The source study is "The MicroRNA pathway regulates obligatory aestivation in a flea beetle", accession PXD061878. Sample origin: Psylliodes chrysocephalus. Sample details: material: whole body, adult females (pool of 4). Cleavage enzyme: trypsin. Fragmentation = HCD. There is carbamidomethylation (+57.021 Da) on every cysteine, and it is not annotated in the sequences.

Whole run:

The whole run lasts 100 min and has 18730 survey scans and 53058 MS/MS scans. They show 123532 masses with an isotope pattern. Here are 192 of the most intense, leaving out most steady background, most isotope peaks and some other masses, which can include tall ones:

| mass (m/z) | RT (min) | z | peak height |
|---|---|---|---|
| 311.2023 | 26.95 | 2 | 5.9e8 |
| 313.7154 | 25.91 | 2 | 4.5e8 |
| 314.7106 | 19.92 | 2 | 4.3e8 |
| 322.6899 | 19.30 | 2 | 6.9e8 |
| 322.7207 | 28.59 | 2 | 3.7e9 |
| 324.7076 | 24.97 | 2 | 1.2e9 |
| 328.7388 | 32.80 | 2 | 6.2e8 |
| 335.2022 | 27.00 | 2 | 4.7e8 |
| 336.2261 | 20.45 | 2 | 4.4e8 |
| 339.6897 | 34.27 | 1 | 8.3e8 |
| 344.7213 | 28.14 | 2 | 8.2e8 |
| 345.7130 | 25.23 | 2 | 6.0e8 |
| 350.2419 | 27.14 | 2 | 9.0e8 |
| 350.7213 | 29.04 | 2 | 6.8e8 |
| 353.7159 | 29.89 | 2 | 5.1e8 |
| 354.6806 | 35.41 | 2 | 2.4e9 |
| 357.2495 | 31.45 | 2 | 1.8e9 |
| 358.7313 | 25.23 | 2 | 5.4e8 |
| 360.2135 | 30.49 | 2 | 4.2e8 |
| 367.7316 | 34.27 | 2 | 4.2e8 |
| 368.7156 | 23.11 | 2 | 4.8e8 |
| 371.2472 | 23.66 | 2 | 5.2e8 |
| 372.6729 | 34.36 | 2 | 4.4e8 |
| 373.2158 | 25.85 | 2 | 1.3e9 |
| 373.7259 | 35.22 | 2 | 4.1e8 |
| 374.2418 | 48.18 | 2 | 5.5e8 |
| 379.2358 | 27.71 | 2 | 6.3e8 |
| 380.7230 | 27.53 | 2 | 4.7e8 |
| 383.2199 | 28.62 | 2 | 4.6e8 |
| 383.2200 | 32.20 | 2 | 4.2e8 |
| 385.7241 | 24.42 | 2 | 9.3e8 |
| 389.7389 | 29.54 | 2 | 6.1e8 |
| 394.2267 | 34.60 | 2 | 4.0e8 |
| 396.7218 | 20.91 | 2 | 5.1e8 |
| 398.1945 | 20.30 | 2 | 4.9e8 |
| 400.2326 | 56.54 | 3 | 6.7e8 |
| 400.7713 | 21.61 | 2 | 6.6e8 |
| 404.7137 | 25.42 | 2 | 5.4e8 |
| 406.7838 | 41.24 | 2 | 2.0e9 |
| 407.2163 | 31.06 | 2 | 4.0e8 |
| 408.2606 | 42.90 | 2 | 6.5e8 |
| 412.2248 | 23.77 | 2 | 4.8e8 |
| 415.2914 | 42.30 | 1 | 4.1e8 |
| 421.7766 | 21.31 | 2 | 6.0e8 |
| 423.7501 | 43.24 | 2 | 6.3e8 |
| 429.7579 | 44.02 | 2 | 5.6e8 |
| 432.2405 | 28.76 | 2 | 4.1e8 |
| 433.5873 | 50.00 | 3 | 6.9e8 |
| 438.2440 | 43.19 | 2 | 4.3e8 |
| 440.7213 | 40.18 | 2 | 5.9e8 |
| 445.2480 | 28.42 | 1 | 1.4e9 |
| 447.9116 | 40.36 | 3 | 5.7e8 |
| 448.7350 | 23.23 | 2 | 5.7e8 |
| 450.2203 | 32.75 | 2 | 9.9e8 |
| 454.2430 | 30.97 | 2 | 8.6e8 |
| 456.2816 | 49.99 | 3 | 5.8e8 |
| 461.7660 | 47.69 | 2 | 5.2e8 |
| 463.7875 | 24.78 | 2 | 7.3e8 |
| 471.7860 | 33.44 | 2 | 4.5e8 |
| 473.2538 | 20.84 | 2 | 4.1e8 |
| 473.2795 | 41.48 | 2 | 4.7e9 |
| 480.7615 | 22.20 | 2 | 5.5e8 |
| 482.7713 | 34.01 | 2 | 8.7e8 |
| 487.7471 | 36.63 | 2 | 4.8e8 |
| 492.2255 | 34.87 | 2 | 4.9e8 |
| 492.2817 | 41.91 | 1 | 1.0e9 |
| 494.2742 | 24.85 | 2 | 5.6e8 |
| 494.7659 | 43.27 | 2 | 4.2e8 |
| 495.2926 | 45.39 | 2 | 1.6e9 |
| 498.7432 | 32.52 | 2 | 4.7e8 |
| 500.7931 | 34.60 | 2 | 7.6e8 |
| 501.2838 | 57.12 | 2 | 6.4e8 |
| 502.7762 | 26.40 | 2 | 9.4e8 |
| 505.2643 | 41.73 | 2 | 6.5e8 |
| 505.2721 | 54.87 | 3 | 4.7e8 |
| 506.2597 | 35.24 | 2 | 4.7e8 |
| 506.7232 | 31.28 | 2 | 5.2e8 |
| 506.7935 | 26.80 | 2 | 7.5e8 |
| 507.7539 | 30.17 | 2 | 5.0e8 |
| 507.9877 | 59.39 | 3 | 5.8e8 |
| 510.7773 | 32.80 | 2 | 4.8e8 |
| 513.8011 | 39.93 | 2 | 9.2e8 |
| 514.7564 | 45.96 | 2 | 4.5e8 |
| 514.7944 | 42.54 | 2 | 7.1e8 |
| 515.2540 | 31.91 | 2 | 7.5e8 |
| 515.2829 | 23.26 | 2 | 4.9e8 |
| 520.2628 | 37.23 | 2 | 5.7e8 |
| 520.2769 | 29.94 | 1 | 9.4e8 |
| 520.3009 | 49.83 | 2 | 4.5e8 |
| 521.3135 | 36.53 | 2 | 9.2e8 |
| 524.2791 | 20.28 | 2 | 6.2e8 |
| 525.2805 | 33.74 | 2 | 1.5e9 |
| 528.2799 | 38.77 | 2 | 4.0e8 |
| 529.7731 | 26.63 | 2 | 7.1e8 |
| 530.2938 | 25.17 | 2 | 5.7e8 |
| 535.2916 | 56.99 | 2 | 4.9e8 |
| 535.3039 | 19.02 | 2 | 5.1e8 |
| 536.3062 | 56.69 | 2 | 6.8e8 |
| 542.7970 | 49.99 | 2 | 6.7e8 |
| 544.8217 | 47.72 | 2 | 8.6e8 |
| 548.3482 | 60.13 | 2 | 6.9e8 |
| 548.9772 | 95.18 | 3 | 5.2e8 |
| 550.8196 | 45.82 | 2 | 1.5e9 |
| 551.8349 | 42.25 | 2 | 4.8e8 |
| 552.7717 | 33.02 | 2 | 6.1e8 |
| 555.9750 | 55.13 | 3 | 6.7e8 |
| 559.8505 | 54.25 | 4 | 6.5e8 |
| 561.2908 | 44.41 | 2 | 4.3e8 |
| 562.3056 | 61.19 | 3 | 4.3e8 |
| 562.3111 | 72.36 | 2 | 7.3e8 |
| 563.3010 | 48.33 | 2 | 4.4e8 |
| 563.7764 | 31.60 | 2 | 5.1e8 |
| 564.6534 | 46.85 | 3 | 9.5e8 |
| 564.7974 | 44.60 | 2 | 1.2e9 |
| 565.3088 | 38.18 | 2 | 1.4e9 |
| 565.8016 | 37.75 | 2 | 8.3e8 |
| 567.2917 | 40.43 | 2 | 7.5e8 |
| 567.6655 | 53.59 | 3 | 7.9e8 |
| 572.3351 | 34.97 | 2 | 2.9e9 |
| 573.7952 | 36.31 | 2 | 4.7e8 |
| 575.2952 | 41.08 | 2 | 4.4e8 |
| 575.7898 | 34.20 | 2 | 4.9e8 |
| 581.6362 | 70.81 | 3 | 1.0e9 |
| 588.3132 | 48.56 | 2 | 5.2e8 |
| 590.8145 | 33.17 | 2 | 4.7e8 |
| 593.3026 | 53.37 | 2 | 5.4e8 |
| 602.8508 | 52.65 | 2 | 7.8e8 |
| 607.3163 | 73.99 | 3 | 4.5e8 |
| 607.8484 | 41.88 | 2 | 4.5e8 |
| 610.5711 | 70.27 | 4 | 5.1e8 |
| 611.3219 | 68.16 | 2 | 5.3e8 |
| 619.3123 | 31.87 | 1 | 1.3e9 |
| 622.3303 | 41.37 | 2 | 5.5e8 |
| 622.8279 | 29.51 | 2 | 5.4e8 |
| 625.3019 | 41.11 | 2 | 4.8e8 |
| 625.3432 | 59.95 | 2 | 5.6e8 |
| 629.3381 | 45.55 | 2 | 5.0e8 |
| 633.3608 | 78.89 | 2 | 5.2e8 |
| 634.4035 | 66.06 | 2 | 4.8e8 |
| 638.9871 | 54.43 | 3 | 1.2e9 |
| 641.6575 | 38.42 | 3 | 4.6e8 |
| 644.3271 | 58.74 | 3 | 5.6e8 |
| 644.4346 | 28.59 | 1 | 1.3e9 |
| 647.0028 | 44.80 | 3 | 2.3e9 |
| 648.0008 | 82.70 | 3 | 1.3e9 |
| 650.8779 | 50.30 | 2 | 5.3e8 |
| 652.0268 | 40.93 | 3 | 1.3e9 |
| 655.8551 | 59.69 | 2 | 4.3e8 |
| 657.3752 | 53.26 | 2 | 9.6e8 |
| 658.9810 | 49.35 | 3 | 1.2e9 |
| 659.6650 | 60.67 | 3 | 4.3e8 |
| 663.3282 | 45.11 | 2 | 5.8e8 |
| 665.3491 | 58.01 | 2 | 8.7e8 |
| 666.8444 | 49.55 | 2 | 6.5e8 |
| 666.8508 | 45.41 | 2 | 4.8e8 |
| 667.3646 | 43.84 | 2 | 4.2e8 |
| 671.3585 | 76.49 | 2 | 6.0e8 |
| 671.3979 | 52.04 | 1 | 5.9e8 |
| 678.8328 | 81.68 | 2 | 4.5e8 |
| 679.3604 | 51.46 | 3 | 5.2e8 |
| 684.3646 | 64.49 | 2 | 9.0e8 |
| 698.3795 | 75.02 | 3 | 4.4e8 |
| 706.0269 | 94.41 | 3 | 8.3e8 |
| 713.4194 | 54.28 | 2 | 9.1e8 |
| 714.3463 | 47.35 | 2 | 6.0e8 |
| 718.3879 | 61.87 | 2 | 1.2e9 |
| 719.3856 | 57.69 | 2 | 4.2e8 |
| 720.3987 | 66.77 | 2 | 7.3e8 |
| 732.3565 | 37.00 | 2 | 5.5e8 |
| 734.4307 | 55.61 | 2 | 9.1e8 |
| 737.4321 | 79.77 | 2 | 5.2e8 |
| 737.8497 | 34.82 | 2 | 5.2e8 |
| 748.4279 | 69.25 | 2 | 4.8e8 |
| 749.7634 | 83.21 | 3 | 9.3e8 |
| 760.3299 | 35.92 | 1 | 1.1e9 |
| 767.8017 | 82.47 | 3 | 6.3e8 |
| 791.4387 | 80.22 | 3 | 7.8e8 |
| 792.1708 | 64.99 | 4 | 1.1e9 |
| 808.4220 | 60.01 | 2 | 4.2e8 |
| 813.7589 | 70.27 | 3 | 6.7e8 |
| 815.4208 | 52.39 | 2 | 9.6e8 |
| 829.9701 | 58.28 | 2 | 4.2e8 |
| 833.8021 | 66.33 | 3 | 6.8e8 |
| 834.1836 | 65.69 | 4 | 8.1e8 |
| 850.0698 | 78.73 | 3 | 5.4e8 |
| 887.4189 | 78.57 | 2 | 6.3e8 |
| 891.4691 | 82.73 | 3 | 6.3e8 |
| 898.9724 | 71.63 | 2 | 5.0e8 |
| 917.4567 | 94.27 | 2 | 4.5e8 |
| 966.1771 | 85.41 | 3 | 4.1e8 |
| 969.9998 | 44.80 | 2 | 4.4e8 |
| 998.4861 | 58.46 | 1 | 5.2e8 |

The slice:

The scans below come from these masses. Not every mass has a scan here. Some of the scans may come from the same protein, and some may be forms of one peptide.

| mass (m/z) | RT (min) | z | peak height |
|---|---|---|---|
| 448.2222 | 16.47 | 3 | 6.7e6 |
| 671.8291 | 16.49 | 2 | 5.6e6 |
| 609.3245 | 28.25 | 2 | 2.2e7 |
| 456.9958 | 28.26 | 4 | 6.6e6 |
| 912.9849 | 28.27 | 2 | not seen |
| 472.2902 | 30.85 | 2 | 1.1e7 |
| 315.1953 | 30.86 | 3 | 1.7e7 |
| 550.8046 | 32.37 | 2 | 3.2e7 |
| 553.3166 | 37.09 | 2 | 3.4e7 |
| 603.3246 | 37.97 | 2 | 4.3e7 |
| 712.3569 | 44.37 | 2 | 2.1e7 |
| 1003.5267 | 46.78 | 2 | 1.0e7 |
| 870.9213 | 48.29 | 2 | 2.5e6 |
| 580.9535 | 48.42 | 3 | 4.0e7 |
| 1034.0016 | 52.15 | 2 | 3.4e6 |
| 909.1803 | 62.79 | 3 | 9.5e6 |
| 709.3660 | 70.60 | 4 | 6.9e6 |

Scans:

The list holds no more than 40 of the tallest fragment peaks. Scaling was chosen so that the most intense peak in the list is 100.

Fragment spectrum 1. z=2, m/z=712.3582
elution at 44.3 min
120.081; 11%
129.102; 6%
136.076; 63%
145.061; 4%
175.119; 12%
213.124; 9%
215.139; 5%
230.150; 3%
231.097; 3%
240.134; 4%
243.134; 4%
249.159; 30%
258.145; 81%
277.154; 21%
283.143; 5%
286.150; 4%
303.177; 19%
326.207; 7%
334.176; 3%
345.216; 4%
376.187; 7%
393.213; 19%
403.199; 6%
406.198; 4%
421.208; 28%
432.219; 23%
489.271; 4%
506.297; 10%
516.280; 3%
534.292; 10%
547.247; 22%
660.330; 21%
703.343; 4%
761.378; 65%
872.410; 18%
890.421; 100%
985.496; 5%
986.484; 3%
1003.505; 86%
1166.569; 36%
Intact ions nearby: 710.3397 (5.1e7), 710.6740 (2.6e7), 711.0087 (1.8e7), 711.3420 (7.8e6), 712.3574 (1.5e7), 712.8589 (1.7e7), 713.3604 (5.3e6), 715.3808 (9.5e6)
Ranking:
1. SGLYLETLDEQR [0.99]
Protein: Titin (PSYICH_LOCUS13344, A0A9P0D1M7)
Fragment matches: 136.08 -> Y immonium, 145.06 -> b2, 175.12 -> y1, 215.14 -> int TL, 230.15 -> a3, 231.10 -> int ET, 240.13 -> b3-H2O, 243.13 -> int LE, 249.16 -> int LY-CO, 258.15 -> b3, 277.15 -> int LY, 286.15 -> y2-NH3, 303.18 -> y2, 334.18 -> int GLY, 393.21 -> a4, 403.20 -> b4-H2O, 406.20 -> int YLE, 421.21 -> b4, 432.22 -> y3, 506.30 -> a5, 516.28 -> b5-H2O, 534.29 -> b5, 547.25 -> y4, 660.33 -> y5, 761.38 -> y6, 872.41 -> y7-H2O, 890.42 -> y7, 985.50 -> y8-H2O, 986.48 -> y8-NH3, 1003.51 -> y8, 1166.57 -> y9

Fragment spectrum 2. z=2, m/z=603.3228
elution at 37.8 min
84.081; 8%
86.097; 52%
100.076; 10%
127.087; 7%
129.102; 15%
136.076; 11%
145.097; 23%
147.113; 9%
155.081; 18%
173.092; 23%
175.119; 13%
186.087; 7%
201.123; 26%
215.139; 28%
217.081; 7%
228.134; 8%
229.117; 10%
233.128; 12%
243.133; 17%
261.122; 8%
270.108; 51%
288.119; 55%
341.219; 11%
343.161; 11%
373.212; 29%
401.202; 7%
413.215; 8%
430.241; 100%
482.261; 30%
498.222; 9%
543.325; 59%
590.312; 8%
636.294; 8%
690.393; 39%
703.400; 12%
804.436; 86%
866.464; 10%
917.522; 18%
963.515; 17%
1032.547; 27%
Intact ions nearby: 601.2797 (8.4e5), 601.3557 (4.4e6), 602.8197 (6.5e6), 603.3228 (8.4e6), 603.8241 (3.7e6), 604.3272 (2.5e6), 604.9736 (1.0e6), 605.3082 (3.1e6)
Ranking:
1. ATDINFIGPTR at M+1 [0.90]
Protein: D-beta-hydroxybutyrate dehydrogenase, mitochondrial (PSYICH_LOCUS14225, A0A9P0GFN1)
Fragment matches: 86.10 -> L/I immonium, 145.10 -> a2, 155.08 -> b2-H2O, 173.09 -> b2, 175.12 -> y1, 201.12 -> int DI-CO, 217.08 -> int TD, 228.13 -> int IN, 229.12 -> int DI, 270.11 -> b3-H2O, 288.12 -> b3, 343.16 -> int DIN, 401.20 -> b4, 413.22 -> y4-NH3, 430.24 -> y4, 498.22 -> b5-NH3, 543.33 -> y5, 690.39 -> y6, 804.44 -> y7, 917.52 -> y8, 1032.55 -> y9

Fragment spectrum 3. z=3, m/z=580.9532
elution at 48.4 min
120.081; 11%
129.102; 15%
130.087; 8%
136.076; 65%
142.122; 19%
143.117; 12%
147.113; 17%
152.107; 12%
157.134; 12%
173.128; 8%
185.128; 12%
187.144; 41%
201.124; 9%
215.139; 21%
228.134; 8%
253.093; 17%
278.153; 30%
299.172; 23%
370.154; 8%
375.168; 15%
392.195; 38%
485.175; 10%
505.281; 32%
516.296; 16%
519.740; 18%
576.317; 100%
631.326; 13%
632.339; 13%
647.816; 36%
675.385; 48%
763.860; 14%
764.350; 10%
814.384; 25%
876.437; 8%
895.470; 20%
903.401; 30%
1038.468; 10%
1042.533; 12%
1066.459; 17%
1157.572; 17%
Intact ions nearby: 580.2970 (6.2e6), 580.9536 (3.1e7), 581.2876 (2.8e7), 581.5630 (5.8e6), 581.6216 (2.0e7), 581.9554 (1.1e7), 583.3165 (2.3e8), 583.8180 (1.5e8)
Ranking:
1. LTTMHDFGYVALNMK [0.99]
Protein: Titin (PSYICH_LOCUS13344, A0A9P0D1M7)
Fragment matches: 120.08 -> F immonium, 129.10 -> y1-H2O, 130.09 -> y1-NH3, 136.08 -> Y immonium, 147.11 -> y1, 157.13 -> int AL-CO, 185.13 -> int AL, 187.14 -> a2, 215.14 -> b2, 228.13 -> int LN, 253.09 -> int HD, 278.15 -> y2, 299.17 -> int ALN, 370.15 -> int TMH, 375.17 -> y3-NH3, 392.20 -> y3, 505.28 -> y4, 576.32 -> y5, 647.82 -> y11²⁺, 675.39 -> y6, 763.86 -> y13²⁺, 814.38 -> y14²⁺, 895.47 -> y8, 903.40 -> b8, 1038.47 -> a9, 1042.53 -> y9, 1066.46 -> b9, 1157.57 -> y10

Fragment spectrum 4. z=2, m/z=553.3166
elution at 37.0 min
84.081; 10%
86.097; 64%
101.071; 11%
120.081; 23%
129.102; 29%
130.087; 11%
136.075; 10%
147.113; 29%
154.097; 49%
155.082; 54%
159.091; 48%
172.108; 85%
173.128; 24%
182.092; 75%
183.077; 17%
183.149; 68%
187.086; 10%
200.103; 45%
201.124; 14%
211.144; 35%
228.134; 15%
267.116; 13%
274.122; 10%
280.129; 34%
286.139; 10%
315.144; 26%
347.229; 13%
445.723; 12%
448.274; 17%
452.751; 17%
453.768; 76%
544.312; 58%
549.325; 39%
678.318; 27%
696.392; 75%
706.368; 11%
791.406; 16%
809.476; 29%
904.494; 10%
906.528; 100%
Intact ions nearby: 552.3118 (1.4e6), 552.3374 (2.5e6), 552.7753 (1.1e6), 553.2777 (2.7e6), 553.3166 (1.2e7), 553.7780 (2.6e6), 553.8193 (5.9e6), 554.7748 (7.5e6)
Ranking:
1. QAPLFTTSLK [0.99]
Protein: Titin (PSYICH_LOCUS13344, A0A9P0D1M7)
Fragment matches: 84.08 -> K-NH3 immonium, 86.10 -> L/I immonium, 101.07 -> a1, 120.08 -> F immonium, 129.10 -> y1-H2O, 130.09 -> y1-NH3, 147.11 -> y1, 172.11 -> a2, 173.13 -> int SL-CO, 182.09 -> b2-H2O, 183.08 -> b2-NH3, 183.15 -> int PL-CO, 200.10 -> b2, 201.12 -> int SL, 211.14 -> int PL, 280.13 -> b3-NH3, 347.23 -> y3, 448.27 -> y4, 453.77 -> y8²⁺, 544.31 -> precursor-H2O²⁺, 549.33 -> y5, 696.39 -> y6, 809.48 -> y7, 906.53 -> y8

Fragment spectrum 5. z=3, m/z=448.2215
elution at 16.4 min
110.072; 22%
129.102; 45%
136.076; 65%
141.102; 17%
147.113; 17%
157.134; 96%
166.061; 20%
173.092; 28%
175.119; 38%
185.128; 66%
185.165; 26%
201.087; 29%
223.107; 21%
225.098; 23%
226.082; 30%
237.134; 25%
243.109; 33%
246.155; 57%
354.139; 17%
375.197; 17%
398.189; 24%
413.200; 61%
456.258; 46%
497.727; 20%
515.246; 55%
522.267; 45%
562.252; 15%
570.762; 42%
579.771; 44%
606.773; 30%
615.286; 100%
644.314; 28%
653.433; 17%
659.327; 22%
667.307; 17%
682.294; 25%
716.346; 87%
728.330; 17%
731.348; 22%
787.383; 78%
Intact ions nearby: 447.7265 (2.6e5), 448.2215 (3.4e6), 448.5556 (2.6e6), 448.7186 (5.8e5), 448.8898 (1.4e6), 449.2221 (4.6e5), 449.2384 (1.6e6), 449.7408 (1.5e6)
Ranking:
1. IAENQAGHFEAR [0.99]
Protein: Titin (PSYICH_LOCUS13344, A0A9P0D1M7)
Fragment matches: 110.07 -> H immonium, 157.13 -> a2, 173.09 -> int AE-CO, 175.12 -> y1, 185.13 -> b2, 201.09 -> int AE, 243.11 -> int NQ, 246.16 -> y2, 375.20 -> y3, 515.25 -> y9²⁺, 522.27 -> y4, 570.76 -> y10-H2O²⁺, 579.77 -> y10²⁺, 606.77 -> y11-NH3²⁺, 615.29 -> y11²⁺, 659.33 -> y5, 667.31 -> b7-NH3, 716.35 -> y6, 787.38 -> y7

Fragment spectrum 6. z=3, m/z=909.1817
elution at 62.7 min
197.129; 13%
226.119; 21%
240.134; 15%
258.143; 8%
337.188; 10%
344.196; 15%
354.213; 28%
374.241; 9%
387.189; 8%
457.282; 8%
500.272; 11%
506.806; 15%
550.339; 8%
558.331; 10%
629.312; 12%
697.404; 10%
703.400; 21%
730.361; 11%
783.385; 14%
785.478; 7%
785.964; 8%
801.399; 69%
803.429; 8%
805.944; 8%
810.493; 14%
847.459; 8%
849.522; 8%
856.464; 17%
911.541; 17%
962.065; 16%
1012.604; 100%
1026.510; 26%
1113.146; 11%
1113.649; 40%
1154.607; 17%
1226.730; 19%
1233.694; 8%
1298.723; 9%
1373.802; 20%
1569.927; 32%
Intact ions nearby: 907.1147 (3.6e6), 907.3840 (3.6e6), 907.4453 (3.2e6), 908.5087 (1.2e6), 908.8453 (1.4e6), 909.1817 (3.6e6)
Ranking:
1. KEEIETAPQKPVFLTPLVSLENLK at M+2 [0.99]
Protein: Titin (PSYICH_LOCUS13344, A0A9P0D1M7)
Fragment matches: 197.13 -> int PV, 226.12 -> int PQ, 240.13 -> b2-H2O, 258.14 -> b2, 344.20 -> int PVF, 354.21 -> int PQK, 374.24 -> y3, 387.19 -> b3, 457.28 -> int PVFL, 500.27 -> b4, 506.81 -> y9²⁺, 550.34 -> int PQKPV, 558.33 -> int PVFLT, 629.31 -> b5, 697.40 -> int PQKPVF, 703.40 -> y6, 730.36 -> b6, 783.39 -> b7-H2O, 801.40 -> b7, 805.94 -> b14²⁺, 847.46 -> b15-H2O²⁺, 849.52 -> y15²⁺, 856.46 -> b15²⁺, 962.07 -> y17²⁺, 1012.60 -> y9, 1026.51 -> b9, 1113.65 -> y10, 1154.61 -> b10, 1226.73 -> y11, 1233.69 -> y22²⁺, 1373.80 -> y12, 1569.93 -> y14

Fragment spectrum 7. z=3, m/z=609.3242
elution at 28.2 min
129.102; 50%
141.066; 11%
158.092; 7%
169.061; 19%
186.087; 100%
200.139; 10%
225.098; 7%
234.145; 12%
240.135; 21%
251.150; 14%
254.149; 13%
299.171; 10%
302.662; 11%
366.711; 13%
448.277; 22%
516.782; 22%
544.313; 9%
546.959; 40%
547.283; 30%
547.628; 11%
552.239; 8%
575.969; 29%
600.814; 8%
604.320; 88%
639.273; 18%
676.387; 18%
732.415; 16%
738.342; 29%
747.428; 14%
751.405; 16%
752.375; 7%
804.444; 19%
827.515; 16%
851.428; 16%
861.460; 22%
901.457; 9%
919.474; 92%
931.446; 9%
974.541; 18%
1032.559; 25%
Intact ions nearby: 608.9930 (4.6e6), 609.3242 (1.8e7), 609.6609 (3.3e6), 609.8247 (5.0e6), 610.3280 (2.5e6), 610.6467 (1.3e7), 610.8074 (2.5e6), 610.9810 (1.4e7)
Ranking:
1. VSHEDAVILEKPQFGR at M+1 [0.90]
Protein: Titin (PSYICH_LOCUS13344, A0A9P0D1M7)
Fragment matches: 158.09 -> y1-NH3, 302.66 -> y5²⁺, 366.71 -> y6²⁺, 544.31 -> y9²⁺, 546.96 -> y14³⁺, 547.28 -> b10²⁺, 575.97 -> y15³⁺, 604.32 -> y5, 639.27 -> b6, 732.42 -> y6, 738.34 -> b7, 751.41 -> y13²⁺, 851.43 -> b8, 861.46 -> y7, 974.54 -> y8

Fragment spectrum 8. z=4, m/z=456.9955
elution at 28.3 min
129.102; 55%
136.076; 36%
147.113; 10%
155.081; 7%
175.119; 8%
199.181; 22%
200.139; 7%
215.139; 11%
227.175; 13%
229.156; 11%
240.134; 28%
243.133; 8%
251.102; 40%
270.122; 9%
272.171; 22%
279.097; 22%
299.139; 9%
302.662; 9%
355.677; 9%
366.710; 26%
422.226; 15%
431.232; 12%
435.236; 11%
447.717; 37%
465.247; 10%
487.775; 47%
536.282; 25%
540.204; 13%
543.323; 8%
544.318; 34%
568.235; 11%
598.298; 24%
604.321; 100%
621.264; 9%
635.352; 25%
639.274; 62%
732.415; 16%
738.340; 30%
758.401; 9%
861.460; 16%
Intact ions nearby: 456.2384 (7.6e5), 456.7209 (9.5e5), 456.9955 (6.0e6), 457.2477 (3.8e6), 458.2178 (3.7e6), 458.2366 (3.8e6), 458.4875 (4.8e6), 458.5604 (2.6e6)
Ranking:
1. VSHEDAVILEKPQFGR [0.99]
Protein: Titin (PSYICH_LOCUS13344, A0A9P0D1M7)
Fragment matches: 175.12 -> y1, 199.18 -> int IL-CO, 215.14 -> int LE-CO, 227.18 -> int IL, 243.13 -> int LE, 302.66 -> y5²⁺, 366.71 -> y6²⁺, 422.23 -> y7-H2O²⁺, 431.23 -> y7²⁺, 487.78 -> y8²⁺, 544.32 -> y9²⁺, 568.24 -> b5, 604.32 -> y5, 621.26 -> b6-H2O, 639.27 -> b6, 732.42 -> y6, 738.34 -> b7, 861.46 -> y7

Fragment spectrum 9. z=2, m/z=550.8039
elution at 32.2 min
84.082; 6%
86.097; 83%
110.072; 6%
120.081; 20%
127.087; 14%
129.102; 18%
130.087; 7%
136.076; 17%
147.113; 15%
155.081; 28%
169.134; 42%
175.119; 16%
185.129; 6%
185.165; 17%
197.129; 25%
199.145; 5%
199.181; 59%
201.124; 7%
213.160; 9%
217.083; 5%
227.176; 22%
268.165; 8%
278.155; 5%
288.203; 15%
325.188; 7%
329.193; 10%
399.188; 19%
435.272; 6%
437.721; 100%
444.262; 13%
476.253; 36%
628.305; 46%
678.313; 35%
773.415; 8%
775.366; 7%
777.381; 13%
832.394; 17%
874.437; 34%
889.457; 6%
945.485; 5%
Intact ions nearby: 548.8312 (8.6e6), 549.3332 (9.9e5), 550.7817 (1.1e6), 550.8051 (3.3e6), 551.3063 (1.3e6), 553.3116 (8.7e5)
Ranking:
1. LIPVSDPTMK [0.99]
Protein: Titin (PSYICH_LOCUS13344, A0A9P0D1M7)
Fragment matches: 84.08 -> K-NH3 immonium, 86.10 -> L/I immonium, 129.10 -> y1-H2O, 130.09 -> y1-NH3, 147.11 -> y1, 169.13 -> int PV-CO, 197.13 -> int PV, 199.18 -> a2, 227.18 -> b2, 278.16 -> y2, 399.19 -> int PVSD, 437.72 -> y8²⁺, 476.25 -> y4, 678.31 -> y6, 777.38 -> y7, 874.44 -> y8

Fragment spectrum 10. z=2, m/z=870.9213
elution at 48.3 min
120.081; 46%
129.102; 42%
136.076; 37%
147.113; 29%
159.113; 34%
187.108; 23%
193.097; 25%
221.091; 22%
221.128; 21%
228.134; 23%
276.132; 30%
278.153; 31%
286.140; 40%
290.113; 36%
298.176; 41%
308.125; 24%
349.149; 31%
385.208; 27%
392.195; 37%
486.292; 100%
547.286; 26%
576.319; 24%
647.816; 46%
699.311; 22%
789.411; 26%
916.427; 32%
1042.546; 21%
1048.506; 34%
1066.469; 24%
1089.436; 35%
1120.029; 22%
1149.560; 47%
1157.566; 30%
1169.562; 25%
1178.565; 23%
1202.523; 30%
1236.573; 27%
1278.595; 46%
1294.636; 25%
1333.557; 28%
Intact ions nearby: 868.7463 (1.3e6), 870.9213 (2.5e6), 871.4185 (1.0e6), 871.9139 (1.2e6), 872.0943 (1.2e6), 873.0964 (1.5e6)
Same neutral mass as scan 3, at another charge and at about the same time. Recurring here: scan 3's b9, y1, y2, y3, y5, y9, y10 and y11²⁺.
Ranking:
1. LTTMHDFGYVALNMK [0.90]
Protein: Titin (PSYICH_LOCUS13344, A0A9P0D1M7)
Fragment matches: 120.08 -> F immonium, 129.10 -> y1-H2O, 136.08 -> Y immonium, 147.11 -> y1, 278.15 -> y2, 298.18 -> b3-H2O, 392.20 -> y3, 576.32 -> y5, 647.82 -> y11²⁺, 699.31 -> b6, 1042.55 -> y9, 1066.47 -> b9, 1157.57 -> y10, 1236.57 -> b11, 1294.64 -> y11

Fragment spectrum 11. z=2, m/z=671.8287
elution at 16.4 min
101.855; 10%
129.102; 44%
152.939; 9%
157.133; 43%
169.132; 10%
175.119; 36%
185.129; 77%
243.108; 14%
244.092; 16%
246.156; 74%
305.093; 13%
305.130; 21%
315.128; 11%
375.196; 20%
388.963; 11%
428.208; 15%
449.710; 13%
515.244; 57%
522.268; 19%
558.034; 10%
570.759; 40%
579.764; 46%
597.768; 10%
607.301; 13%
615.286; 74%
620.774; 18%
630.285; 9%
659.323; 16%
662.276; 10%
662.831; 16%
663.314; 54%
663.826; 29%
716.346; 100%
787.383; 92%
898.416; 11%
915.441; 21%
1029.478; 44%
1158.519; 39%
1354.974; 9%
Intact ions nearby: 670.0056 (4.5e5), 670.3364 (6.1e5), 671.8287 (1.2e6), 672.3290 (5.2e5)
The same neutral mass as scan 5, at another charge and at about the same time. Recurring here: that scan's y3, y4, y5, y6, y7, y9²⁺, y10²⁺ and y11²⁺.
Ranking:
1. IAENQAGHFEAR [0.99]
Protein: Titin (PSYICH_LOCUS13344, A0A9P0D1M7)
Fragment matches: 157.13 -> a2, 175.12 -> y1, 185.13 -> b2, 243.11 -> int NQ, 244.09 -> int EN, 246.16 -> y2, 315.13 -> int AEN, 375.20 -> y3, 428.21 -> b4, 449.71 -> y8-NH3²⁺, 515.24 -> y9²⁺, 522.27 -> y4, 570.76 -> y10-H2O²⁺, 579.76 -> y10²⁺, 615.29 -> y11²⁺, 659.32 -> y5, 662.83 -> precursor-H2O²⁺, 663.31 -> precursor-NH3²⁺, 716.35 -> y6, 787.38 -> y7, 898.42 -> y8-NH3, 915.44 -> y8, 1029.48 -> y9, 1158.52 -> y10

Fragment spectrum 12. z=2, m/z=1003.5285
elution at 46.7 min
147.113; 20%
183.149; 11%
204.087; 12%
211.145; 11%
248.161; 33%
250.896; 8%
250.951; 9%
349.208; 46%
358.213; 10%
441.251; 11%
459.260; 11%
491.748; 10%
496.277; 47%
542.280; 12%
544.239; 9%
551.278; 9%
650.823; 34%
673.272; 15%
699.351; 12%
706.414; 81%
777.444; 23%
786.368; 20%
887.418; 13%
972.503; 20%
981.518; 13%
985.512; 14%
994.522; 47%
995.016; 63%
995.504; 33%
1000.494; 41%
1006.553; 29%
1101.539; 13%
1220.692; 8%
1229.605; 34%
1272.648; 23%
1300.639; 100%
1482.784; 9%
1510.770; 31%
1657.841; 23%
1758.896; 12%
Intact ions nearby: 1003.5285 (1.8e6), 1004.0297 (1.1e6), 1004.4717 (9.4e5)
Ranking:
1. REEEEITITQAPIFTTK [0.99]
Protein: Titin (PSYICH_LOCUS13344, A0A9P0D1M7)
Fragment matches: 147.11 -> y1, 183.15 -> int PI-CO, 211.15 -> int PI, 248.16 -> y2, 349.21 -> y3, 358.21 -> int PIF, 459.26 -> int PIFT, 491.75 -> b8-H2O²⁺, 496.28 -> y4, 544.24 -> b4, 551.28 -> b9²⁺, 650.82 -> b11²⁺, 673.27 -> b5, 699.35 -> b12²⁺, 706.41 -> y6, 777.44 -> y7, 786.37 -> b6, 887.42 -> b7, 972.50 -> a8, 994.52 -> precursor-H2O²⁺, 995.02 -> precursor-NH3²⁺, 1000.49 -> b8, 1006.55 -> y9, 1101.54 -> b9, 1220.69 -> y11, 1229.61 -> b10, 1272.65 -> a11, 1300.64 -> b11, 1482.78 -> a13, 1510.77 -> b13, 1657.84 -> b14, 1758.90 -> b15

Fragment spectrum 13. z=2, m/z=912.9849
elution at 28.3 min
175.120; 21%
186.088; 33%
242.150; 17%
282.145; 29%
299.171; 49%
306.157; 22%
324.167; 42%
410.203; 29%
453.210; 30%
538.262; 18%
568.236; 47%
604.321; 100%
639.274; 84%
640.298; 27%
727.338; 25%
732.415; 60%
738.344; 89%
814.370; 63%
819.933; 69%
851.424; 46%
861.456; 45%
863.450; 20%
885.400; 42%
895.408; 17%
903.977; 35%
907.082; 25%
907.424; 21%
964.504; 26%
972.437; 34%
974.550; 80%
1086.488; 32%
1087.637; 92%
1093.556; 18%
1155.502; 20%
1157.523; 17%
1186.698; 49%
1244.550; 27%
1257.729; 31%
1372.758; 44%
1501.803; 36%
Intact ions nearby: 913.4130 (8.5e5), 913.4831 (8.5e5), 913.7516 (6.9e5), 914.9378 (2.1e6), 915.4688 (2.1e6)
Same neutral mass as scan 8, at another charge and at about the same time. Shared peaks include that scan's b5, b6, b7, y1, y5, y6 and y7.
Ranking:
1. VSHEDAVILEKPQFGR [0.99]
Protein: Titin (PSYICH_LOCUS13344, A0A9P0D1M7)
Fragment matches: 175.12 -> y1, 306.16 -> b3-H2O, 324.17 -> b3, 453.21 -> b4, 568.24 -> b5, 604.32 -> y5, 639.27 -> b6, 732.42 -> y6, 738.34 -> b7, 819.93 -> y14²⁺, 851.42 -> b8, 861.46 -> y7, 863.45 -> y15²⁺, 903.98 -> precursor-H2O²⁺, 964.50 -> b9, 974.55 -> y8, 1087.64 -> y9, 1093.56 -> b10, 1186.70 -> y10, 1257.73 -> y11, 1372.76 -> y12, 1501.80 -> y13
Likely also present: QGLQQSFQTHSSYSANSASSSSGSFR (3+, m/z 912.75): 186.09 -> b2, 299.17 -> b3, 727.34 -> y7, 814.37 -> y8, 972.44 -> y10, 1086.49 -> y11, 1157.52 -> y12, 1244.55 -> y13

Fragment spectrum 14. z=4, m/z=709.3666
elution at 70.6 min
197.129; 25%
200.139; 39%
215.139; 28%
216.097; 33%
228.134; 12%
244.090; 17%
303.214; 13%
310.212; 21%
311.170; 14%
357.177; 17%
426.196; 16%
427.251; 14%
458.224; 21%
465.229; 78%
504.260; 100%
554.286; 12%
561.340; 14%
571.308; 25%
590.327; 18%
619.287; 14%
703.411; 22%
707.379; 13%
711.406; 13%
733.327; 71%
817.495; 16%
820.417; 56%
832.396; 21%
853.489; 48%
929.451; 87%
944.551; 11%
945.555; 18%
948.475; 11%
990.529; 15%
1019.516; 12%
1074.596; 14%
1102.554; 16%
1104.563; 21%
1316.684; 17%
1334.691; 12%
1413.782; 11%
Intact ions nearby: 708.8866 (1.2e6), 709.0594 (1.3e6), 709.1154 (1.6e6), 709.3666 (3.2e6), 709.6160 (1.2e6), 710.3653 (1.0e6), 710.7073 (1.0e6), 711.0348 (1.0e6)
Ranking:
1. TIENLPEGLTAHLEATLTPVNDPTMR at M+1 [0.90]
Protein: Titin (PSYICH_LOCUS13344, A0A9P0D1M7)
Fragment matches: 197.13 -> b2-H2O, 200.14 -> int NL-CO, 215.14 -> b2, 228.13 -> int NL, 311.17 -> int PVN, 357.18 -> int IEN, 426.20 -> int PVND, 458.22 -> b4, 465.23 -> y8²⁺, 504.26 -> y4, 554.29 -> b5-NH3, 571.31 -> b5, 619.29 -> y5, 733.33 -> y6, 832.40 -> y7, 929.45 -> y8

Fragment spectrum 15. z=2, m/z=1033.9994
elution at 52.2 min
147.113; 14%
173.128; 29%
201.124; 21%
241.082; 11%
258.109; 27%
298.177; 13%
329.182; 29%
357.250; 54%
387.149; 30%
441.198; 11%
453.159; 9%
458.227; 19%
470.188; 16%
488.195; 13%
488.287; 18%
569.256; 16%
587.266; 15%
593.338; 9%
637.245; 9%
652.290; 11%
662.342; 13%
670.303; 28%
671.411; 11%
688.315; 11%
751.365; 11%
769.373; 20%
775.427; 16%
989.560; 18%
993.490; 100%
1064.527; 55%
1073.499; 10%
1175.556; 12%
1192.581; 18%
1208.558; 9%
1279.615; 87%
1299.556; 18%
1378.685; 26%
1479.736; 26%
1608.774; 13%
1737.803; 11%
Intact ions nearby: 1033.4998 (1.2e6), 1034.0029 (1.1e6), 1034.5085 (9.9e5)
Ranking:
1. TVQEETVSQAPCFTMPIK at M+1 [0.99]
Protein: Titin (PSYICH_LOCUS13344, A0A9P0D1M7)
Fragment matches: 147.11 -> y1, 173.13 -> a2, 201.12 -> b2, 258.11 -> int QE, 329.18 -> b3, 357.25 -> y3, 387.15 -> int QEE, 441.20 -> b4-NH3, 458.23 -> b4, 488.20 -> int QEET, 488.29 -> y4, 569.26 -> b5-H2O, 587.27 -> b5, 637.25 -> int PCFTM, 670.30 -> b6-H2O, 688.32 -> b6, 769.37 -> b7-H2O, 993.49 -> y8, 1064.53 -> y9, 1175.56 -> y10-NH3, 1192.58 -> y10, 1279.62 -> y11, 1378.69 -> y12, 1479.74 -> y13, 1608.77 -> y14, 1737.80 -> y15

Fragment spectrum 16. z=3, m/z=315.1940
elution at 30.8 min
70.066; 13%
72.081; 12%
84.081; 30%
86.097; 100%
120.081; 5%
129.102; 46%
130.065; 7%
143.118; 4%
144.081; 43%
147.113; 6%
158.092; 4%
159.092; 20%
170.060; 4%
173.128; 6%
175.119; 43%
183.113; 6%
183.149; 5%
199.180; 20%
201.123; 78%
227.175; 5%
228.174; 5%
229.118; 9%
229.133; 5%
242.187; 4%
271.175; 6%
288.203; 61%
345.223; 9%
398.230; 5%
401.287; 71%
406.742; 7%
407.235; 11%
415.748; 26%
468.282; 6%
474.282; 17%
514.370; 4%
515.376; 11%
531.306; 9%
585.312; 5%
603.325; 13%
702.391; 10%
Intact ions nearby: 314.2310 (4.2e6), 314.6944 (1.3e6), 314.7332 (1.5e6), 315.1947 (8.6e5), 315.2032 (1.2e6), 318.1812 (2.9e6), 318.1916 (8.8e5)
Ranking:
1. LKVEWLR [0.90]
Protein: Titin (PSYICH_LOCUS13344, A0A9P0D1M7)
Fragment matches: 72.08 -> V immonium, 84.08 -> K-NH3 immonium, 86.10 -> L/I immonium, 158.09 -> y1-NH3, 159.09 -> W immonium, 175.12 -> y1, 201.12 -> int VE-CO, 229.12 -> int VE, 229.13 -> y3-NH3²⁺, 242.19 -> b2, 271.18 -> y2-NH3, 288.20 -> y2, 406.74 -> y6-H2O²⁺, 407.24 -> y6-NH3²⁺, 415.75 -> y6²⁺, 474.28 -> y3, 585.31 -> y4-H2O, 603.33 -> y4, 702.39 -> y5

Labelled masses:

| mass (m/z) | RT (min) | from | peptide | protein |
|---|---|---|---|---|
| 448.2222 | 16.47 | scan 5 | IAENQAGHFEAR | Titin (A0A9P0D1M7) |
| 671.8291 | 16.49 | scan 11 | IAENQAGHFEAR | Titin (A0A9P0D1M7) |
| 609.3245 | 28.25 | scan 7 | VSHEDAVILEKPQFGR at M+1 | Titin (A0A9P0D1M7) |
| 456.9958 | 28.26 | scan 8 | VSHEDAVILEKPQFGR | Titin (A0A9P0D1M7) |
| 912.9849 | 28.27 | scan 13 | VSHEDAVILEKPQFGR | Titin (A0A9P0D1M7) |
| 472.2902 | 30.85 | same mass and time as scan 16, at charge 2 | LKVEWLR | Titin (A0A9P0D1M7) |
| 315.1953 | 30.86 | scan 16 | LKVEWLR | Titin (A0A9P0D1M7) |
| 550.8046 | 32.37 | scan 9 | LIPVSDPTMK | Titin (A0A9P0D1M7) |
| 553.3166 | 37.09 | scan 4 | QAPLFTTSLK | Titin (A0A9P0D1M7) |
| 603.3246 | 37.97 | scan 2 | ATDINFIGPTR at M+1 | D-beta-hydroxybutyrate dehydrogenase, mitochondrial (A0A9P0GFN1) |
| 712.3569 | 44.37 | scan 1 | SGLYLETLDEQR | Titin (A0A9P0D1M7) |
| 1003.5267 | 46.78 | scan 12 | REEEEITITQAPIFTTK | Titin (A0A9P0D1M7) |
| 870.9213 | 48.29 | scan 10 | LTTMHDFGYVALNMK | Titin (A0A9P0D1M7) |
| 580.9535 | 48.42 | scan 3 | LTTMHDFGYVALNMK | Titin (A0A9P0D1M7) |
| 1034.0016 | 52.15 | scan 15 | TVQEETVSQAPCFTMPIK at M+1 | Titin (A0A9P0D1M7) |
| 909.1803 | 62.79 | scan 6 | KEEIETAPQKPVFLTPLVSLENLK at M+2 | Titin (A0A9P0D1M7) |
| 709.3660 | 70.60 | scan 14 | TIENLPEGLTAHLEATLTPVNDPTMR at M+1 | Titin (A0A9P0D1M7) |

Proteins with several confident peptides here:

- Scans 1, 3, 4, 5, 6, 7, 8, 9, 10, 11, 12, 13, 14, 15 and 16: 11 peptides of Titin (PSYICH_LOCUS13344, A0A9P0D1M7). These scans cover residues 1536-1545, 1561-1570, 1661-1678, 1682-1693, 1702-1708, 1719-1733, 1793-1809, 1927-1942, 1946-1971, 2034-2045 and 2060-2083 of its 4818 residues.